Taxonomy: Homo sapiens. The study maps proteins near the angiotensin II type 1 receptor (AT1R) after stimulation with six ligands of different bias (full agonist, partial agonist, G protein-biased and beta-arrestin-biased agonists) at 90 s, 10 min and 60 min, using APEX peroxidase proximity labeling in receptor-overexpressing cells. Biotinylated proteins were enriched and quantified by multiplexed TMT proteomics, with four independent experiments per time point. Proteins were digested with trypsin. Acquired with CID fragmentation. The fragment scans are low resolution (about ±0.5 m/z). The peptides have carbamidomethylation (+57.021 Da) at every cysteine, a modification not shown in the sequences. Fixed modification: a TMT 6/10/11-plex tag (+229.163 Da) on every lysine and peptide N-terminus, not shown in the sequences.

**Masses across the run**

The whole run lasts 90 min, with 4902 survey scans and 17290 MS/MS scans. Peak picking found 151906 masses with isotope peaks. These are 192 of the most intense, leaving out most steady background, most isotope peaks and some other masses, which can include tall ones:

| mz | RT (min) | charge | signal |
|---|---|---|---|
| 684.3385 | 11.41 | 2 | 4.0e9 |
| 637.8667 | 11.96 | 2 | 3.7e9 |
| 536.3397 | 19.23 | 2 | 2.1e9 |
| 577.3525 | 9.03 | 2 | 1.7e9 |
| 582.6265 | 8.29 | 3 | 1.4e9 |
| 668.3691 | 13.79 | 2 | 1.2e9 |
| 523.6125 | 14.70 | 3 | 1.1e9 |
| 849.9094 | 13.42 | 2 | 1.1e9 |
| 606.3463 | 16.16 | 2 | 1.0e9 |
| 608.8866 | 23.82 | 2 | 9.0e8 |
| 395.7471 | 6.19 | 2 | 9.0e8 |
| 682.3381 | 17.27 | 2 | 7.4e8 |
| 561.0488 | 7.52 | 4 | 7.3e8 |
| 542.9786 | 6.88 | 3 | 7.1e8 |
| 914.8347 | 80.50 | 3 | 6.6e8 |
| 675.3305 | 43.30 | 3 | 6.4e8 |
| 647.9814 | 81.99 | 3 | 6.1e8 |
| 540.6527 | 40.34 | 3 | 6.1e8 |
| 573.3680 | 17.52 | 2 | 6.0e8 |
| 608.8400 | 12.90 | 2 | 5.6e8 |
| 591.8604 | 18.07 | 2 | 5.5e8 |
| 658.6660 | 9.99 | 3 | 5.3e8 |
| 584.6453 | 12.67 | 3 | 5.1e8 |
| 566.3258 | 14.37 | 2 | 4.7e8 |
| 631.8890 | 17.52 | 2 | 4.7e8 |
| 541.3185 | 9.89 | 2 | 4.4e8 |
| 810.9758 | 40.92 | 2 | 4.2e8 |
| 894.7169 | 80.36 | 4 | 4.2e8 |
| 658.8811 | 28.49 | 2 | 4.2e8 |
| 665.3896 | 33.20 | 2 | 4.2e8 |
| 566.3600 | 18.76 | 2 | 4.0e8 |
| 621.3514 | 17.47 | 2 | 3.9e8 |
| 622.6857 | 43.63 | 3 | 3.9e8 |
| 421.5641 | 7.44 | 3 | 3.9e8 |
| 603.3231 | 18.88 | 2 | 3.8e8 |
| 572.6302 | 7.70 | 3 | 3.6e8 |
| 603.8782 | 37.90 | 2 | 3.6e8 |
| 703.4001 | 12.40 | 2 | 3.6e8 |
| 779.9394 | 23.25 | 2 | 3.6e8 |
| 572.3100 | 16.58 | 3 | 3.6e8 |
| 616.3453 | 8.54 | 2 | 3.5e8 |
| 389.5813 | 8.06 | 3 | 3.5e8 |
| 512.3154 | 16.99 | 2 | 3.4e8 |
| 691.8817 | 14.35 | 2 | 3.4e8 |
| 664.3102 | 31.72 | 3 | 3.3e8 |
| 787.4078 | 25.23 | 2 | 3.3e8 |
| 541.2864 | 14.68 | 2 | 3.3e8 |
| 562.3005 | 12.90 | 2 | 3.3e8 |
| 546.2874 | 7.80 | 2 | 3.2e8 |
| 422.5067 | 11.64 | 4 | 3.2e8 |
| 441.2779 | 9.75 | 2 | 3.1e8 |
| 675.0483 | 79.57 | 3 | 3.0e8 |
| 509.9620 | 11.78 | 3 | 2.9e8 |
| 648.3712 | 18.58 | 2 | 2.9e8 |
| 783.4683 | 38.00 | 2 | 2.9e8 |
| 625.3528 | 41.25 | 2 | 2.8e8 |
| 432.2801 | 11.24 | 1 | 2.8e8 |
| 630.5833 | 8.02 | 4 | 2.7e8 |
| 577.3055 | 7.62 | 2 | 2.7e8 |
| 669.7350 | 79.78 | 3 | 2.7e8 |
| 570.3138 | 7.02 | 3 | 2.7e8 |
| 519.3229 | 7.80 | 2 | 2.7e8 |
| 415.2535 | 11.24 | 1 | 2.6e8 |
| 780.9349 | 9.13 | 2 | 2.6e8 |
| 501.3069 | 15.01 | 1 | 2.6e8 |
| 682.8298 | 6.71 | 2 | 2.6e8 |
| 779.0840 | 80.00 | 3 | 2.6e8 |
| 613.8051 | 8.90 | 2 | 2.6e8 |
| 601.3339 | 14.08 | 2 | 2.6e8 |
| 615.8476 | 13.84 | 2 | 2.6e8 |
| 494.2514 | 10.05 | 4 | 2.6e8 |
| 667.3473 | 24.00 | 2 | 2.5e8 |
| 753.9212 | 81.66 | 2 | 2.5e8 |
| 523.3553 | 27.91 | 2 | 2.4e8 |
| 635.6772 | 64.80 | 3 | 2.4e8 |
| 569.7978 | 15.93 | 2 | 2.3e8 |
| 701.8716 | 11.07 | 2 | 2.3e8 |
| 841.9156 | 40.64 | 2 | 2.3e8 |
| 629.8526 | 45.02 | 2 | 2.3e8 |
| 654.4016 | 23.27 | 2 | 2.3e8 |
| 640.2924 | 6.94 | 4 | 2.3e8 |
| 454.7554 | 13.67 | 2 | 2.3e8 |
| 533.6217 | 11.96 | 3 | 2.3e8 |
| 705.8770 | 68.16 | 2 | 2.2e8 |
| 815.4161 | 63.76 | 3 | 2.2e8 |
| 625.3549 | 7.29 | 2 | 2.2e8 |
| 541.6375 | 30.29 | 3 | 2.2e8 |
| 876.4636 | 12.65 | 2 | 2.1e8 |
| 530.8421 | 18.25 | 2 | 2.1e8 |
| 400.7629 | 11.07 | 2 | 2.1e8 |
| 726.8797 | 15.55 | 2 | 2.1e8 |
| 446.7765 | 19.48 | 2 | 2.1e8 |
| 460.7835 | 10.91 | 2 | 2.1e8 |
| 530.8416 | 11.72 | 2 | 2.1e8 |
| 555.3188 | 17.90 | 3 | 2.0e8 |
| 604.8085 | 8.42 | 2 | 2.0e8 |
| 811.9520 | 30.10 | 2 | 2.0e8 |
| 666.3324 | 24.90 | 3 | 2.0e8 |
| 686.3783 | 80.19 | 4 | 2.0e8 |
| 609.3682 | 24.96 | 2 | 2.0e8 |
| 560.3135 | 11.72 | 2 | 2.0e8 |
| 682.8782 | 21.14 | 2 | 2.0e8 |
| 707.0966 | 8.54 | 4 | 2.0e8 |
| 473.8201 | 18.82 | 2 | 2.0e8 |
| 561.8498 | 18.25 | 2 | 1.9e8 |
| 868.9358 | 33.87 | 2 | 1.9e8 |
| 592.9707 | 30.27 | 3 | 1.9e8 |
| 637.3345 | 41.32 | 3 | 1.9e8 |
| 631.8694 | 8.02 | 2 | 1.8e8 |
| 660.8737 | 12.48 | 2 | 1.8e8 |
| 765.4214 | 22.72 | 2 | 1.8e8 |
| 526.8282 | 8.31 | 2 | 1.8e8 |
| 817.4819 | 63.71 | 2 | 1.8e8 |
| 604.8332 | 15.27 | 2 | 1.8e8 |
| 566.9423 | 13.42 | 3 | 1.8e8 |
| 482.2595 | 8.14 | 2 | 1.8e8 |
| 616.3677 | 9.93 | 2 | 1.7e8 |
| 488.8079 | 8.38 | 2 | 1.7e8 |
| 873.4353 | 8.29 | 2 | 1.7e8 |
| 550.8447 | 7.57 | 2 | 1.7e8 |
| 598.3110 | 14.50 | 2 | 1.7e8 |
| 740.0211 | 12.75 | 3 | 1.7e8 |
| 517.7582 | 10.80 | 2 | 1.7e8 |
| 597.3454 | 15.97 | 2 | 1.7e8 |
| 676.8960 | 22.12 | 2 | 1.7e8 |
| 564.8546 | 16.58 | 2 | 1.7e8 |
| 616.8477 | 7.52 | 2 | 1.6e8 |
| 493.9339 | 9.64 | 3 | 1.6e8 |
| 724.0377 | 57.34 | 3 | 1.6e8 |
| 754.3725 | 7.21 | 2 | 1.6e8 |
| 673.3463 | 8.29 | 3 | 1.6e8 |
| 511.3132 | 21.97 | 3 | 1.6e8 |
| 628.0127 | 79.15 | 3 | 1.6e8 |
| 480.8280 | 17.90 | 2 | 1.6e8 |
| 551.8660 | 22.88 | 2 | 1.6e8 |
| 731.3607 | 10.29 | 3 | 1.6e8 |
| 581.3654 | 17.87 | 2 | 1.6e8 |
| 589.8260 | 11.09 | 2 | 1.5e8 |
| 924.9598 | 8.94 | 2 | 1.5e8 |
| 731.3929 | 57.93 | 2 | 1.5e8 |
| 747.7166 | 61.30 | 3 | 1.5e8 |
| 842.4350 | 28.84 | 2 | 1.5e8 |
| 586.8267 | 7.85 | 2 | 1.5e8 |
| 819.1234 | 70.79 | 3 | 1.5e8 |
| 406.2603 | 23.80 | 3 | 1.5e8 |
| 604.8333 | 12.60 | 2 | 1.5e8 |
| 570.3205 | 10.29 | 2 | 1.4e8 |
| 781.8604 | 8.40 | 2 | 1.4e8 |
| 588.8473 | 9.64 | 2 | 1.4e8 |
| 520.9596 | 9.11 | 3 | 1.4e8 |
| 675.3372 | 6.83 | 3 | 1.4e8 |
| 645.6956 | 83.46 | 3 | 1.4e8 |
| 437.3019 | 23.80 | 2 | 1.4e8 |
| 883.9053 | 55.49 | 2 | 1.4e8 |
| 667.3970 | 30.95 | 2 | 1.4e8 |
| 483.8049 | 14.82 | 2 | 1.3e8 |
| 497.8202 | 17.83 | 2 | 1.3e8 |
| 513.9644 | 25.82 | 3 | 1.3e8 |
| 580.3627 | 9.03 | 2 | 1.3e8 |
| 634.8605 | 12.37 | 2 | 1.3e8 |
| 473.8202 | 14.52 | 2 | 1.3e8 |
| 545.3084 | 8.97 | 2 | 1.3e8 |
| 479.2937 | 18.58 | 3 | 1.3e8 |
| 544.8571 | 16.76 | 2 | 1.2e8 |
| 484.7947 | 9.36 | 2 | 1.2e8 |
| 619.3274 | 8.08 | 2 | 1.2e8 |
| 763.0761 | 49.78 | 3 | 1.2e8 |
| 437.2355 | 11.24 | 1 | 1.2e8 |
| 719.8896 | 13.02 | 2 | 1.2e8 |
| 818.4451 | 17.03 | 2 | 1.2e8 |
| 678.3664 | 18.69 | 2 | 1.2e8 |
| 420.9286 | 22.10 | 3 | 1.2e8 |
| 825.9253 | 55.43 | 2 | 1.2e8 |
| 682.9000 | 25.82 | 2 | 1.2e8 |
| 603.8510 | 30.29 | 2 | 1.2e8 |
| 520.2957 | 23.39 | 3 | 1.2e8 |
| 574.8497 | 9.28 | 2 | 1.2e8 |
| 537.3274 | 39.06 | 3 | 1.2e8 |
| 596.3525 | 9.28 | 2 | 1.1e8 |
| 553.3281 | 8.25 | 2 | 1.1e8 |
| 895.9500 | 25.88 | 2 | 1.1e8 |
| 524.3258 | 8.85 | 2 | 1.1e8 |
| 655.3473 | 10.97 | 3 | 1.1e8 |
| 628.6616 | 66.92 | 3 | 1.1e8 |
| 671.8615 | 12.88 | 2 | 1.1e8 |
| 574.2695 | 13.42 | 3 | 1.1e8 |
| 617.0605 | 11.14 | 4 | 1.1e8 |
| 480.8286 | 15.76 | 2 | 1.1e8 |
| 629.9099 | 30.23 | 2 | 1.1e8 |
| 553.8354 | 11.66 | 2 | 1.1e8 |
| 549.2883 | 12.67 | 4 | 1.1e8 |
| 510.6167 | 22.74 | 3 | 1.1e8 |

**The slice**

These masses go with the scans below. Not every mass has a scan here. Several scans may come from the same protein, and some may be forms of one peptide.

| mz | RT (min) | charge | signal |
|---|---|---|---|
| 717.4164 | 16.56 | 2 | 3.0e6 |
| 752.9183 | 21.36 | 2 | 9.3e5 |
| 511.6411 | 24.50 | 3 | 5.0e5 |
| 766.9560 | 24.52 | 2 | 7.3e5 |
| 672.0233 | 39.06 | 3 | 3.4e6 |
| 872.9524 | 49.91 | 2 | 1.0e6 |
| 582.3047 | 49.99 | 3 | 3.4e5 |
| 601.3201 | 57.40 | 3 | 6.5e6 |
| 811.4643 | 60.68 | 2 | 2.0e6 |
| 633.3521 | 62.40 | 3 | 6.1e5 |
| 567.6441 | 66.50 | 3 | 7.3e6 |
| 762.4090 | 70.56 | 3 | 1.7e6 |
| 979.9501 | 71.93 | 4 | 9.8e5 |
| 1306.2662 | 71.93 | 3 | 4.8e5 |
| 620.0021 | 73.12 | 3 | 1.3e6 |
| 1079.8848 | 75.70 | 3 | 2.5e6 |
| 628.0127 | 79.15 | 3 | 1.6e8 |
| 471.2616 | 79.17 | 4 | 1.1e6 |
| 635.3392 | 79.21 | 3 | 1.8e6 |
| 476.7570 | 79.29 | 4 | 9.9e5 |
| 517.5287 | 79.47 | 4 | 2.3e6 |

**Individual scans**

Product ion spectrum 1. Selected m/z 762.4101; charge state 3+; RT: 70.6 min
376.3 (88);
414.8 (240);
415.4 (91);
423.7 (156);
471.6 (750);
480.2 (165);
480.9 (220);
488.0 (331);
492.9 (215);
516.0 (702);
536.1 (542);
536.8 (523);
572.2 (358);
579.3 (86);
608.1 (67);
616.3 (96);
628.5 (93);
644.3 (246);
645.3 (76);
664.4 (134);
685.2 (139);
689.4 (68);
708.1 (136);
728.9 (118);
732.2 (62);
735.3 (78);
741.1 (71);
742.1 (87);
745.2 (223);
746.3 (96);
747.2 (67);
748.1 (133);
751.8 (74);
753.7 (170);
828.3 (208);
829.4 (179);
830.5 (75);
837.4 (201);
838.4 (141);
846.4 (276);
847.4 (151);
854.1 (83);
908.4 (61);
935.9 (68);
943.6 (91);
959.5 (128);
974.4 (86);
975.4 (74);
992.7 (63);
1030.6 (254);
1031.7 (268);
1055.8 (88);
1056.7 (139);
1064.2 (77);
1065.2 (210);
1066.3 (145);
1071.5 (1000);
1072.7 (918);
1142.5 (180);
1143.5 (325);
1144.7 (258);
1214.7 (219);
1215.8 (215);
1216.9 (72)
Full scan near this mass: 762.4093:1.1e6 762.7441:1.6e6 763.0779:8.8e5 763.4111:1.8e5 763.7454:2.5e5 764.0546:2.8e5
Sequences that fit:
1. CLLETLALAPHEEYIQR [firm]
Source protein: Protein O-mannosyl-transferase TMTC3 (TMTC3, Q6ZXV5)
Peak identities:
ion	m/z
y4	579.3
y6	837.4
y7	974.4
y7^2	488.0
y8	1071.5
y8^2	536.1
y9	1142.5
y10^2	628.5
b3	616.3
b4	745.2
b5	846.4
b6	959.5
b7	1030.6
b7^2	516.0
b8	1143.5
b9	1214.7
b9^2	608.1
b13^2	854.1
b14^2	935.9
b5-18	828.3
b8^2 or y9^2	572.2
b4+i	746.3
b5+i	847.4
b8+i	1144.7

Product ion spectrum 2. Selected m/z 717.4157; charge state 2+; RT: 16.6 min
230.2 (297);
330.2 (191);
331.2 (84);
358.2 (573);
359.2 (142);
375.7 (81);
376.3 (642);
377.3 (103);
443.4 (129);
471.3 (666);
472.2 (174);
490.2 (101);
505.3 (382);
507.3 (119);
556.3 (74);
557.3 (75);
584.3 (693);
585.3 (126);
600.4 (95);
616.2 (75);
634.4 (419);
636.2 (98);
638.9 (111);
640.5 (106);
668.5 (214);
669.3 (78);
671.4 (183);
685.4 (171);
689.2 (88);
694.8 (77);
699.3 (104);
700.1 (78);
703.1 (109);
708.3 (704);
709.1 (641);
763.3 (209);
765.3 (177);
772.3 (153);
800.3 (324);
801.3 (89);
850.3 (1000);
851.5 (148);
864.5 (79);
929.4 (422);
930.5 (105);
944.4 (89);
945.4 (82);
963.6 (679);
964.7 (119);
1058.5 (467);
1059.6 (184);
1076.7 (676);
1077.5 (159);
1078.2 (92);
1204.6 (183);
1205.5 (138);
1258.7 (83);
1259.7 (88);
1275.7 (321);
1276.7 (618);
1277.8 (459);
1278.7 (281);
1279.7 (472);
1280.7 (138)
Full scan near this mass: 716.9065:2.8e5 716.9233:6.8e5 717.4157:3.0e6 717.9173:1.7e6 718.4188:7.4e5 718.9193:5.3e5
Sequences that fit:
1. QLLSEEEK [firm]
Source protein: Dual specificity protein kinase TTK (TTK, P33981)
Peak identities:
ion	m/z
y1	376.3
y2	505.3
y3	634.4
y4	763.3
y5	850.3
y6	963.6
y7	1076.7
b1	358.2
b2	471.3
b3	584.3
b4	671.4
b5	800.3
b6	929.4
b7	1058.5
y3-18	616.2
a1	330.2
a2	443.4
a3	556.3
p-18^2	708.3
y1+i	377.3
b2+i	472.2
b3+i	585.3
b5+i	801.3
b6+i	930.5
y6+i	964.7
y7+i	1077.5

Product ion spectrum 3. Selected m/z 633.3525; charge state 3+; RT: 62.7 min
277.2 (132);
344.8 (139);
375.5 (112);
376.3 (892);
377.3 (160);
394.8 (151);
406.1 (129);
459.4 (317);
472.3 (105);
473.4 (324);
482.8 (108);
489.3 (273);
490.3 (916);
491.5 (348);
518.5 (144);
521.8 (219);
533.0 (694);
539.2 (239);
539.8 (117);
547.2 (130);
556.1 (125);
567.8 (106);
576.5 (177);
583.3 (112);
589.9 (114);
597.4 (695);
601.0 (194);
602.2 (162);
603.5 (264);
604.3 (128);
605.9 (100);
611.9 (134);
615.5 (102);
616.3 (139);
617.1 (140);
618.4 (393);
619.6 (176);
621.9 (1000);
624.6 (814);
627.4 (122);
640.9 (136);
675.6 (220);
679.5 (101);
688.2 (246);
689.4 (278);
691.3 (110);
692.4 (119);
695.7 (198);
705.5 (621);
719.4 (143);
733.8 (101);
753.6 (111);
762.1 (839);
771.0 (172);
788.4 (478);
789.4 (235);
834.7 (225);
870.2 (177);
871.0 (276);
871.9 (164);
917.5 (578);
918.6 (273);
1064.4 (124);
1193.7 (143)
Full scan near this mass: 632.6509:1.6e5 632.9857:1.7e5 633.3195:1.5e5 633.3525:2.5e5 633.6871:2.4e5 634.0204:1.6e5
Sequences that fit:
1. AQFLVEFESQNK [firm]
Source protein: DNA excision repair protein ERCC-6-like (ERCC6L, Q2NKX8)
Peak identities:
ion	m/z
y1	376.3
y2	490.3
y3	618.4
y4	705.5
y7^2	556.1
b3	576.5
b4	689.4
b5	788.4
b6	917.5
b6^2	459.4
b7	1064.4
b7^2	533.0
b8	1193.7
b8^2	597.4
b9^2	640.9
b11^2	762.1
y2-18	472.3
p-18^3	627.4
y1+i	377.3
b5+i	789.4
b6+i	918.6

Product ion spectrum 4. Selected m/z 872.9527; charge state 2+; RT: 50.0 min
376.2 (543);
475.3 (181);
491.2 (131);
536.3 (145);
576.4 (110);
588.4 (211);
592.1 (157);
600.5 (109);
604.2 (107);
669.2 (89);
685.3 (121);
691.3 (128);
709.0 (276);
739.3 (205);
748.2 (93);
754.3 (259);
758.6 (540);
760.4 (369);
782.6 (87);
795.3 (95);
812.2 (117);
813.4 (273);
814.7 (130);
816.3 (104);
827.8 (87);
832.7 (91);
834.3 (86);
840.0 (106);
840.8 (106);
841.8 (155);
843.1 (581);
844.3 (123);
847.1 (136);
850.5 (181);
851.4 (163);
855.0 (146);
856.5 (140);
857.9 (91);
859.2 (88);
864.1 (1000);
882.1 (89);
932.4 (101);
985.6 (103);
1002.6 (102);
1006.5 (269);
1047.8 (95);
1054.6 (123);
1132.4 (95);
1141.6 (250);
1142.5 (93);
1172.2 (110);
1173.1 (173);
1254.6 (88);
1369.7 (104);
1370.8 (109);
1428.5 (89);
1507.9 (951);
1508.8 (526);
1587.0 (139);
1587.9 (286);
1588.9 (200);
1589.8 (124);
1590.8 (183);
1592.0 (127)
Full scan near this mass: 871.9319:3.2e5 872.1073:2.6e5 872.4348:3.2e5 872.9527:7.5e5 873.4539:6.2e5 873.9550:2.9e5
Sequences that fit:
1. TCLSWEFSEK [firm]
Source protein: DNA excision repair protein ERCC-6-like (ERCC6L, Q2NKX8)
Peak identities:
ion	m/z
y1	376.2
y3	592.1
y4	739.3
y6	1054.6
y7	1141.6
y8	1254.6
b2	491.2
b3	604.2
b4	691.3
b6	1006.5
b9	1369.7
y5-18	850.5
a3	576.4
p-18^2	864.1
y7+i	1142.5
b9+i	1370.8

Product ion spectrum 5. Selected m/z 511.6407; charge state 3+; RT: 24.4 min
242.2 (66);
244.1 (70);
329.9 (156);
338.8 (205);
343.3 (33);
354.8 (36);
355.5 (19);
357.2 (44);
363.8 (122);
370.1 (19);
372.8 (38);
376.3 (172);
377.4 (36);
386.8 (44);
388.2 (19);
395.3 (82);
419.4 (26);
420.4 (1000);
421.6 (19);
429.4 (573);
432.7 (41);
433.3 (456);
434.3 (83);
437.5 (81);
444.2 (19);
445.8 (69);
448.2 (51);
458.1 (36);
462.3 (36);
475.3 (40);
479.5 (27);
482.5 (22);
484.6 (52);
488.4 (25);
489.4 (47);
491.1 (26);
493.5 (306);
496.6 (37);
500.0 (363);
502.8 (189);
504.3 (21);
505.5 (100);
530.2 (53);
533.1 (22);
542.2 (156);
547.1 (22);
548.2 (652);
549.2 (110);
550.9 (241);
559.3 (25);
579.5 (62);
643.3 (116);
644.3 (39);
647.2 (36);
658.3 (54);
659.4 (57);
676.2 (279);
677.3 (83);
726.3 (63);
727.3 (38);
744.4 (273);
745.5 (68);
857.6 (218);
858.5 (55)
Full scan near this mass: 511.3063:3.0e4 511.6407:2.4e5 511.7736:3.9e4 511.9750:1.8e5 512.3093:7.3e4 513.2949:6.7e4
Sequences that fit:
1. VNVTTLQDGK [firm]
Source protein: DNA excision repair protein ERCC-6-like (ERCC6L, Q2NKX8)
Peak identities:
ion	m/z
y1	376.3
y2	433.3
y3	548.2
y4	676.2
y4^2	338.8
y5^2	395.3
y6^2	445.8
b3	542.2
b4	643.3
b5	744.4
b6	857.6
b6^2	429.4
b7^2	493.5
b8^2	550.9
y3-18	530.2
y4-18	658.3
b5-18^2	363.8
b6-18^2	420.4
y1+i	377.4
y2+i	434.3
y3+i	549.2
b4+i	644.3
y4+i	677.3
b5+i	745.5
b6+i	858.5

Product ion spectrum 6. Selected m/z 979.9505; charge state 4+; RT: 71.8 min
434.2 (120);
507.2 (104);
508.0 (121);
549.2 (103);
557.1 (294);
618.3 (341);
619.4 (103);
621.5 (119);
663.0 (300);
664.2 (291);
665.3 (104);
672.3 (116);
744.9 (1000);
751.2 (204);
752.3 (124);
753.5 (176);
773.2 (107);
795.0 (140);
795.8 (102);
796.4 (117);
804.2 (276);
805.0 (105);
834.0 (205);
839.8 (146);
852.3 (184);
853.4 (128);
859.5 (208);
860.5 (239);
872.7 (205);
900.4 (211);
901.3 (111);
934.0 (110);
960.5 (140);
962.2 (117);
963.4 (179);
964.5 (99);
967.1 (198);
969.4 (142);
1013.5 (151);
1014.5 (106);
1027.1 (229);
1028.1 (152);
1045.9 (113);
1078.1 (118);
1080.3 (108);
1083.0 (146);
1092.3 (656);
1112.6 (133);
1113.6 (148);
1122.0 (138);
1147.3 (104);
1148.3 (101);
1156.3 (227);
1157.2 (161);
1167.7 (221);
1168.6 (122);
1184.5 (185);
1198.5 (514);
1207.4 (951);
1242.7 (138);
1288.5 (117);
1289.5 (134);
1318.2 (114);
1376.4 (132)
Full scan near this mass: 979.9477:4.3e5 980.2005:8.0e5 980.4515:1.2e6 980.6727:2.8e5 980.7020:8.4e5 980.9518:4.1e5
Sequences that fit:
1. MQEPGQIVETYTEEDPEGAMSVVSVETSDDGTTR [good]
Source protein: Catenin delta-1 (CTNND1, O60716)
Peak identities:
ion	m/z
y4	434.2
y5	549.2
y7	751.2
y8	852.3
y10	1080.3
y19^2	969.4
y20^2	1027.1
y22^2	1156.3
y24^2	1288.5
b3	618.3
b6	900.4
b7	1013.5
b8	1112.6
b3+i	619.4
y7+i	752.3
y8+i	853.4
b6+i	901.3
b7+i	1014.5

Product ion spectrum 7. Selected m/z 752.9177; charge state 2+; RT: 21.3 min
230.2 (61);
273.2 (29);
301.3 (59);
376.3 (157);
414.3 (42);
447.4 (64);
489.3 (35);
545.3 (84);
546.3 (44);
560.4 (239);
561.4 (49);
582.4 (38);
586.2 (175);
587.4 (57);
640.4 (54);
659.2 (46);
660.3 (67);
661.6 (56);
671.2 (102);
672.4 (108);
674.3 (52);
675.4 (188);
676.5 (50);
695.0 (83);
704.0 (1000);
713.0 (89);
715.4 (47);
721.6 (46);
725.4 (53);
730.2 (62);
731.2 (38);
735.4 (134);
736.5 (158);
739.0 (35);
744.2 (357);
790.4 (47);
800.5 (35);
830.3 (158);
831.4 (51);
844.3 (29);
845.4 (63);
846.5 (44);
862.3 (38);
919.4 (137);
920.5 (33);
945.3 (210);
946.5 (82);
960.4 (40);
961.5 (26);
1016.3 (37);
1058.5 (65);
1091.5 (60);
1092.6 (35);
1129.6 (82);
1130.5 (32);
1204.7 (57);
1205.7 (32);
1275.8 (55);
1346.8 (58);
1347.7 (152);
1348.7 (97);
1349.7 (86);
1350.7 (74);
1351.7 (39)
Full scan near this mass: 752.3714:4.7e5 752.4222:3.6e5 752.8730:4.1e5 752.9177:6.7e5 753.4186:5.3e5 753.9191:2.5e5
Sequences that fit:
1. ALGDEDDLAK [firm]
Source protein: Myotubularin-related protein 12 (MTMR12, Q9C0I1)
Peak identities:
ion	m/z
y1	376.3
y2	447.4
y3	560.4
y4	675.4
y5	790.4
y6	919.4
y8	1091.5
y9	1204.7
b1	301.3
b2	414.3
b4	586.2
b5	715.4
b6	830.3
b7	945.3
b8	1058.5
b9	1129.6
a1	273.2
p-18^2	744.2
y3+i	561.4
b4+i	587.4
y4+i	676.5
b6+i	831.4
y6+i	920.5
b7+i	946.5
y8+i	1092.6
b9+i	1130.5
y9+i	1205.7

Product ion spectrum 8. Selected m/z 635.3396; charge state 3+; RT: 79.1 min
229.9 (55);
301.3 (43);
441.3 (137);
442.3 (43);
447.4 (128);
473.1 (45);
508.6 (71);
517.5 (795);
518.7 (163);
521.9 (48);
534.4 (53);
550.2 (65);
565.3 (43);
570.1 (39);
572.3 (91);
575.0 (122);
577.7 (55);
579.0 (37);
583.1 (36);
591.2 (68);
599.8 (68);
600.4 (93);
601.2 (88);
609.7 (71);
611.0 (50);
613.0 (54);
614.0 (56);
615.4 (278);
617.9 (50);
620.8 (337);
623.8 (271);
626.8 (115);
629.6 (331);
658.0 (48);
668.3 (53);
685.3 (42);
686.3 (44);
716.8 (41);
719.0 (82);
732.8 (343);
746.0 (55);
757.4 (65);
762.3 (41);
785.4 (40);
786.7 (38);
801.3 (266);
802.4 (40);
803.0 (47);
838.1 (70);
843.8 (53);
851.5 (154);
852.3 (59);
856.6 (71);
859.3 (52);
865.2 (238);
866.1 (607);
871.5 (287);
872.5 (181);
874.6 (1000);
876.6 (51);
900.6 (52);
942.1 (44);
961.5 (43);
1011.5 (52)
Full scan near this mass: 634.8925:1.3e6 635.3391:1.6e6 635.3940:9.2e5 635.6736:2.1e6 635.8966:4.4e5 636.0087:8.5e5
Sequences that fit:
1. ALSAIADLLTNEHER plus a sodium ion in place of a proton (+21.982 Da), site not determined [good]
Source protein: Catenin delta-1 (CTNND1, O60716)
Peak identities:
ion	m/z
y3	441.3
y6	785.4
y8	1011.5
y9^2	575.0
y13^2	746.0
b1	301.3
b4	572.3
b5	685.3
b7^2	447.4
b12^2	732.8
b13^2	801.3
b14^2	865.2
p-18^3	629.6
y3+i	442.3

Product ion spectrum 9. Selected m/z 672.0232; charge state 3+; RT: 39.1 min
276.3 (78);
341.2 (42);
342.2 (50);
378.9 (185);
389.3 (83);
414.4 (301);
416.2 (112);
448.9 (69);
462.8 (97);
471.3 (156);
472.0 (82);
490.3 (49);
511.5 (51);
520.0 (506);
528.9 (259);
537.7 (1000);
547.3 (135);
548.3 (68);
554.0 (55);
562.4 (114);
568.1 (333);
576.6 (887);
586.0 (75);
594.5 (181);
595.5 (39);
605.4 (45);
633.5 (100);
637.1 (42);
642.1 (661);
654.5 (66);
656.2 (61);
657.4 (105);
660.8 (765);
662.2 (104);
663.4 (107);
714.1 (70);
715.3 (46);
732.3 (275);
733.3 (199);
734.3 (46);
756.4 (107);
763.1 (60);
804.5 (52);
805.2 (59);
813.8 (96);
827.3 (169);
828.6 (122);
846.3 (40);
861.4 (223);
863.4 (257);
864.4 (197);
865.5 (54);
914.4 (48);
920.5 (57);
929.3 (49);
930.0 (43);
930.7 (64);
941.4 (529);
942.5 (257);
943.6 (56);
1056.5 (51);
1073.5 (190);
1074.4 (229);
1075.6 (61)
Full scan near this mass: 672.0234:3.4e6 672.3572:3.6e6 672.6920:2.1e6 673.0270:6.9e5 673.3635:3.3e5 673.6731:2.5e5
Sequences that fit:
1. VSPQDANPLMANGTLTR [firm]
Source protein: Catenin delta-1 (CTNND1, O60716)
Peak identities:
ion	m/z
y3	389.3
y4	490.3
y5	547.3
y7	732.3
y8	863.4
y10	1073.5
y10^2	537.7
y11^2	594.5
b2	416.2
b5	756.4
b6	827.3
b7	941.4
b7^2	471.3
b8^2	520.0
b9^2	576.6
b10^2	642.1
b14^2	813.8
b16^2	920.5
y8-17	846.3
y10-17	1056.5
b14-18^2	804.5
b7+i	942.5

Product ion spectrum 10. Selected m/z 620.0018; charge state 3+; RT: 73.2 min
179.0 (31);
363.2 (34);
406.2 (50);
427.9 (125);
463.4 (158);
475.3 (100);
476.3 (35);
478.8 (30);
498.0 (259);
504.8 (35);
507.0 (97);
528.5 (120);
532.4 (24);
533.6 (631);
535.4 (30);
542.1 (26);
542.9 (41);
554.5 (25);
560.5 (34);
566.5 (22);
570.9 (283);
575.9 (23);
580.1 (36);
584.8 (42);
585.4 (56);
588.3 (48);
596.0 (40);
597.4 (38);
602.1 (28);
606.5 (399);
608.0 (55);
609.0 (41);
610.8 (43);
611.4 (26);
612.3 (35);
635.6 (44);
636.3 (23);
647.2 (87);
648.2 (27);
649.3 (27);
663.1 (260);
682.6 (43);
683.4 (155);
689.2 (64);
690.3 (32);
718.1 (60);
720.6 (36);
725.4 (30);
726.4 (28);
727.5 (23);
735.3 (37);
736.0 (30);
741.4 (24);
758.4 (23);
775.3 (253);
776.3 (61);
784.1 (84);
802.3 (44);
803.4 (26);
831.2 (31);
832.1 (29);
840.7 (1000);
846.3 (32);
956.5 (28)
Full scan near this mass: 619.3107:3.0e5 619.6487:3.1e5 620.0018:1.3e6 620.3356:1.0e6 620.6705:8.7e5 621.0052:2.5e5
Sequences that fit:
1. TPAILEASAGAIQNLC [good]
Source protein: Catenin delta-1 (CTNND1, O60716)
Peak identities:
ion	m/z
y1	179.0
y3	406.2
y5	647.2
y7	775.3
y8	846.3
b4	612.3
b5	725.4
b7^2	463.4
b8^2	507.0
b10^2	570.9
b11^2	606.5
b12^2	663.1
b14^2	784.1
b15^2	840.7
b8-18^2	498.0
b9-18^2	533.6
b6^2 or b2	427.9
y5+i	648.2
y7+i	776.3

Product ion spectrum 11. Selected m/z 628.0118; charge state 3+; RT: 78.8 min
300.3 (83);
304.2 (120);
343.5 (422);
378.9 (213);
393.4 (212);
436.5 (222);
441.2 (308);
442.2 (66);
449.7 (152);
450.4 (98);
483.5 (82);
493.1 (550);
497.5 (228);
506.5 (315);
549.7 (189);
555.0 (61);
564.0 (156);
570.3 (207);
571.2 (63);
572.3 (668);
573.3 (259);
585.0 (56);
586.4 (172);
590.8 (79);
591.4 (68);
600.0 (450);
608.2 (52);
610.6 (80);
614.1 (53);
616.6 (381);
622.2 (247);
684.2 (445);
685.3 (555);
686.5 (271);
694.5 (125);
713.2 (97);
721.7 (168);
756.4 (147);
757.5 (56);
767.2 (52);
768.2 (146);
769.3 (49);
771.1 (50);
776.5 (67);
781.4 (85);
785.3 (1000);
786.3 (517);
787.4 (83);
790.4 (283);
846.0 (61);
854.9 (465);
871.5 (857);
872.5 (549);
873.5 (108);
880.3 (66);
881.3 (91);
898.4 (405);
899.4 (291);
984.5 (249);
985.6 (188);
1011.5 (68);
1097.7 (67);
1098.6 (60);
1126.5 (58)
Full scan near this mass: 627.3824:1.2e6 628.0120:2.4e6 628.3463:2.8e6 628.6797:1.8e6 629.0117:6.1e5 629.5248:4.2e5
Against scan 8, this peptide measures about 21.98 Da lighter. The peaks in common include that scan's b4, b5, y3, y6 and y8. Shifted by that mass, divided by the ion's charge: scan 8's b7^2 to 436.5, b12^2 to 721.7, b13^2 to 790.4, y9^2 to 564.0.
Sequences that fit:
1. ALSAIADLLTNEHER [firm]
Source protein: Catenin delta-1 (CTNND1, O60716)
Peak identities:
ion	m/z
y2	304.2
y3	441.2
y4	570.3
y5	684.2
y6	785.3
y7	898.4
y7^2	449.7
y7^3	300.3
y8	1011.5
y8^2	506.5
y9	1126.5
y9^2	564.0
b4	572.3
b5	685.3
b6	756.4
b7	871.5
b7^2	436.5
b8	984.5
b8^2	493.1
b9	1097.7
b9^2	549.7
b10^2	600.0
b12^2	721.7
b13^2	790.4
b14^2	854.9
y6-18	767.2
y7-18	880.3
y7-17	881.3
p-18^3	622.2
y3+i	442.2
y4+i	571.2
b4+i	573.3
b5+i	686.5
b6+i	757.5
y6+i	786.3
b7+i	872.5
y7+i	899.4
b8+i	985.6

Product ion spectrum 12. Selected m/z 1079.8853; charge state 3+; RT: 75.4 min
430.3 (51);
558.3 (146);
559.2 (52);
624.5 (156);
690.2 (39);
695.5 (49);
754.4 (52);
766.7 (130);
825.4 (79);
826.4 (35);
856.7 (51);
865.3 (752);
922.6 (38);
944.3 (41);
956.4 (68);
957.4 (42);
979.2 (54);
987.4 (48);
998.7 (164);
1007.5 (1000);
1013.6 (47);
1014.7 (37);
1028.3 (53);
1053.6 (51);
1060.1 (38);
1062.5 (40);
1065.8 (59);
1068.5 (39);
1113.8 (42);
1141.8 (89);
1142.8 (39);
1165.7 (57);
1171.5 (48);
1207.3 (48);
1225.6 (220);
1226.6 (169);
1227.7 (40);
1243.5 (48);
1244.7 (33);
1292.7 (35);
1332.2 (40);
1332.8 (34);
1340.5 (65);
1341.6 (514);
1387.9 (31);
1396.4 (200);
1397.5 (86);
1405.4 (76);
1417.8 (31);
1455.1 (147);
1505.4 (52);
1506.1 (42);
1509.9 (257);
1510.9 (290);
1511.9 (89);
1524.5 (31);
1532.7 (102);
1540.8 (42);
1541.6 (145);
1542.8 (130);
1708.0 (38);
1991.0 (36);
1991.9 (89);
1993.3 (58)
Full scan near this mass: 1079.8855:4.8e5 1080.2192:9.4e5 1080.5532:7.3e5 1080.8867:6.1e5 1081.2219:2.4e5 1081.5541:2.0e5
Sequences that fit:
1. TVQPVAMGPDGLPVDASSVSNNYIQTLGR and a sodium ion in place of a proton (+21.982 Da), position not fixed by the fragments [tentative]
Source protein: Catenin delta-1 (CTNND1, O60716), if the peptide is right
Peak identities:
ion	m/z
y10	1165.7
y14	1509.9
y19	1991.0
y22^2	1141.8
y23^2	1207.3
y26^2	1340.5
b2	430.3
b3	558.3
b5	754.4
b6	825.4
b7	956.4
b8	1013.6
b10^2	624.5
b12	1417.8
b15^2	865.3
b24^2	1332.8
b28^2	1532.7
b25^2 or y27-17^2	1396.4
b3+i	559.2
b6+i	826.4
b7+i	957.4
b8+i	1014.7
y14+i	1510.9

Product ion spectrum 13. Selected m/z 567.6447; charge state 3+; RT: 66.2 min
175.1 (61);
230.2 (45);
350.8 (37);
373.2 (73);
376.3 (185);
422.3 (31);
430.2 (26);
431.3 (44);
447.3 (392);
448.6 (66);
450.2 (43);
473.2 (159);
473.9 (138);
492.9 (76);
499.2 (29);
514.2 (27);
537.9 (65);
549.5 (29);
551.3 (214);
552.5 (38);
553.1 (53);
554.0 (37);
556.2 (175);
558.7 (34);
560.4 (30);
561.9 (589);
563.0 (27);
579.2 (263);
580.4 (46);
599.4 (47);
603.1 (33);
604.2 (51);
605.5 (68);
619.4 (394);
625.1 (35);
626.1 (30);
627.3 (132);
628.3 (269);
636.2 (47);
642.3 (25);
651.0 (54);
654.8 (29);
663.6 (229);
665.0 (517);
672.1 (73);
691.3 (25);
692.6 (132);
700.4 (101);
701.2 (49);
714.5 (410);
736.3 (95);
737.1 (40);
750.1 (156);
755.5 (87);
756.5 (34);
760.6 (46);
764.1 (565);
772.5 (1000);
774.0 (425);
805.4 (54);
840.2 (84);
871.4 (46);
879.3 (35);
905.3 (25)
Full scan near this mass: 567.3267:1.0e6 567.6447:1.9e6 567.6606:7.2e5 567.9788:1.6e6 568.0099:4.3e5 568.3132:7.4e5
Sequences that fit:
1. GYELLFQPEVVR with a sodium ion in place of a proton (+21.982 Da); the site is not settled [good]
Source protein: Catenin delta-1 (CTNND1, O60716)
Peak identities:
ion	m/z
y1	175.1
y3	373.2
b2	450.2
b3	579.2
b4	692.6
b5	805.4
b9^2	665.0
b10^2	714.5
b11^2	764.1
a2	422.3
a3	551.3

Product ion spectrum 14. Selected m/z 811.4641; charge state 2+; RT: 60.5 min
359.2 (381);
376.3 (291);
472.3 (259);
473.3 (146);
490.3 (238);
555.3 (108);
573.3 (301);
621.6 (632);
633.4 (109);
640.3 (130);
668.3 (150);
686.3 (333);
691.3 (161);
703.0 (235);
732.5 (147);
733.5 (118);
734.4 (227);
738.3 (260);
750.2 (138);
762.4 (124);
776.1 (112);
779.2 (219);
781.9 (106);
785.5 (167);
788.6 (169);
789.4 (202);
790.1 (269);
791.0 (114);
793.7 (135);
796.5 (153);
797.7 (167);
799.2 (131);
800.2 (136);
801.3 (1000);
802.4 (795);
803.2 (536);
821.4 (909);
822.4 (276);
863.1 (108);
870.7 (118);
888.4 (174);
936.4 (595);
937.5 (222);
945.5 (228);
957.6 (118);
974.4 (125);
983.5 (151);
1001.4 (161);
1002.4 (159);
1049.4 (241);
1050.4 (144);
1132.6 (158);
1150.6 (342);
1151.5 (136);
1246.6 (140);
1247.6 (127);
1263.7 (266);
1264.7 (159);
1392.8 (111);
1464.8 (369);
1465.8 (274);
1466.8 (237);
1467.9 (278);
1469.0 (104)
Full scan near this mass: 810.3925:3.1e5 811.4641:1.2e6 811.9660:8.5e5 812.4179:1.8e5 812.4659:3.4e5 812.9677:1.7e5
Sequences that fit:
1. ELTIDSIMNK [firm]
Source protein: Dual specificity protein kinase TTK (TTK, P33981)
Peak identities:
ion	m/z
y1	376.3
y2	490.3
y4	734.4
y5	821.4
y6	936.4
y8	1150.6
y9	1263.7
b1	359.2
b2	472.3
b3	573.3
b4	686.3
b5	801.3
b6	888.4
b7	1001.4
b8	1132.6
b9	1246.6
b3-18	555.3
b7-18	983.5
y5+i	822.4
y6+i	937.5
y8+i	1151.5
b9+i	1247.6
y9+i	1264.7

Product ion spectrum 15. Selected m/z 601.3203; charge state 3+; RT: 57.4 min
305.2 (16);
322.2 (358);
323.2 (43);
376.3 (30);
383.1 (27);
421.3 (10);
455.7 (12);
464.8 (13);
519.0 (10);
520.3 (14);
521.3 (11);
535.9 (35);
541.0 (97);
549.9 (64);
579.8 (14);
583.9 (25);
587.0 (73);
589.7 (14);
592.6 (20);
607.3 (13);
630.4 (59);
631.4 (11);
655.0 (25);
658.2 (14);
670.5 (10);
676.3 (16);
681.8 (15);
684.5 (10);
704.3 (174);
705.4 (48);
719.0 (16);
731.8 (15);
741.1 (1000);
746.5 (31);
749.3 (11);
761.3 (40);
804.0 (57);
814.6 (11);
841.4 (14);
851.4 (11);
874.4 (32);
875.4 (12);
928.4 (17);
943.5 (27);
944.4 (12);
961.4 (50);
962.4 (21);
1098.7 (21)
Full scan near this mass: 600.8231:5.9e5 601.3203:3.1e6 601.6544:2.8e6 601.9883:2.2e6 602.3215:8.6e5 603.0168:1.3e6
Sequences that fit:
1. LTADMISHPLGDFR [firm]
Source protein: Cdc42 effector protein 1 (CDC42EP1, Q00587)
Peak identities:
ion	m/z
y2	322.2
y6	704.3
y7	841.4
y8	928.4
y10^2	587.0
b4	630.4
b5	761.3
b6	874.4
b7	961.4
b8^2	549.9
b10^2	655.0
b12^2	741.1
b7-18	943.5
b8-18^2	541.0
b4+i	631.4
y6+i	705.4
b6+i	875.4
b7-18+i	944.4
b7+i	962.4

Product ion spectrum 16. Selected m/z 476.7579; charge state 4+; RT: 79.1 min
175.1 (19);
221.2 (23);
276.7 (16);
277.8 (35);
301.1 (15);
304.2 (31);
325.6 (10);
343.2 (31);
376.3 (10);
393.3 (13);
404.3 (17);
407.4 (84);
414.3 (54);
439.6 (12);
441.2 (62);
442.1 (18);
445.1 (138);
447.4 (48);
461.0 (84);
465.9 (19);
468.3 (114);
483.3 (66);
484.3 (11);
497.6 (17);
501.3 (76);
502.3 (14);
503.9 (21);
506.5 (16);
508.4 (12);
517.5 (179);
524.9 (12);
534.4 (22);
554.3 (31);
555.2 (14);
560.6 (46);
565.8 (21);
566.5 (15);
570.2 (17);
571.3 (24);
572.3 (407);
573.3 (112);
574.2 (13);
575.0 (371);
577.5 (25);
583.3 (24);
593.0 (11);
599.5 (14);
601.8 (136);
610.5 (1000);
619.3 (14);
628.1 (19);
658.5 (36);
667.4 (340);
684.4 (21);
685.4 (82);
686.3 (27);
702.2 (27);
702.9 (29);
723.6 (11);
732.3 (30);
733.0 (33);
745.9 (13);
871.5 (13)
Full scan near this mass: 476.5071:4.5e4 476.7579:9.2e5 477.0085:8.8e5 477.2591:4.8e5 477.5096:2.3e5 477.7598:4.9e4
Sequences that fit: unidentified

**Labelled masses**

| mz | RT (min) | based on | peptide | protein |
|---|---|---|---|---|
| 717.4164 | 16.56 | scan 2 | QLLSEEEK | TTK |
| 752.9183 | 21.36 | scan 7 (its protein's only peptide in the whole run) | ALGDEDDLAK | MTMR12 (rests on one peptide) |
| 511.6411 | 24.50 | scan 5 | VNVTTLQDGK | ERCC6L |
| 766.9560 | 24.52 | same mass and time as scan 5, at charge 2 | VNVTTLQDGK | ERCC6L |
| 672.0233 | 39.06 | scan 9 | VSPQDANPLMANGTLTR | CTNND1 |
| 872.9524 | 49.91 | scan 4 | TCLSWEFSEK | ERCC6L |
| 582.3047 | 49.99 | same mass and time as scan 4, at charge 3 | TCLSWEFSEK | ERCC6L |
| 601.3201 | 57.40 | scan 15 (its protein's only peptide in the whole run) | LTADMISHPLGDFR | CDC42EP1 (rests on one peptide) |
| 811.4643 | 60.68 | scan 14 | ELTIDSIMNK | TTK |
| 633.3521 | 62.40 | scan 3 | AQFLVEFESQNK | ERCC6L |
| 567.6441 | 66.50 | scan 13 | GYELLFQPEVVR with a sodium ion in place of a proton (+21.982 Da); the site is not settled | CTNND1 |
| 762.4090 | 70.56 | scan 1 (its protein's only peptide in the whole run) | CLLETLALAPHEEYIQR | TMTC3 (rests on one peptide) |
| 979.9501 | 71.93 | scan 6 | MQEPGQIVETYTEEDPEGAMSVVSVETSDDGTTR | CTNND1 |
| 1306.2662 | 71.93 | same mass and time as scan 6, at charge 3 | MQEPGQIVETYTEEDPEGAMSVVSVETSDDGTTR | CTNND1 |
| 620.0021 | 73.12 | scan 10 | TPAILEASAGAIQNLC | CTNND1 |
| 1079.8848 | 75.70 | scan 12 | TVQPVAMGPDGLPVDASSVSNNYIQTLGR and a sodium ion in place of a proton (+21.982 Da), position not fixed by the fragments (only a guess) | CTNND1, if the peptide is right |
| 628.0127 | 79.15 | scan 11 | ALSAIADLLTNEHER | CTNND1 |
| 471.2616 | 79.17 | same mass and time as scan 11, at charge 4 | ALSAIADLLTNEHER | CTNND1 |
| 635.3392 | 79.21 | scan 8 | ALSAIADLLTNEHER with a sodium ion in place of a proton (+21.982 Da) (unlocalised) | CTNND1 |
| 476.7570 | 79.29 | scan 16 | unknown | - |
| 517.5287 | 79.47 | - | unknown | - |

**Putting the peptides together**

- Scans 2 and 14: 2 peptides of Dual specificity protein kinase TTK (TTK, P33981). These scans cover residues 10-19 and 193-200 of its 857 residues.
- Scans 3, 4 and 5: 3 peptides of DNA excision repair protein ERCC-6-like (ERCC6L, Q2NKX8). These scans cover residues 704-715, 794-803 and 997-1006 of its 1250 residues.
- Scans 6, 8, 9, 10, 11 and 13: 5 peptides of Catenin delta-1 (CTNND1, O60716). These scans cover residues 46-62, 102-135, 655-666, 677-692 and 711-725 of its 968 residues. Scan 12 may belong here too.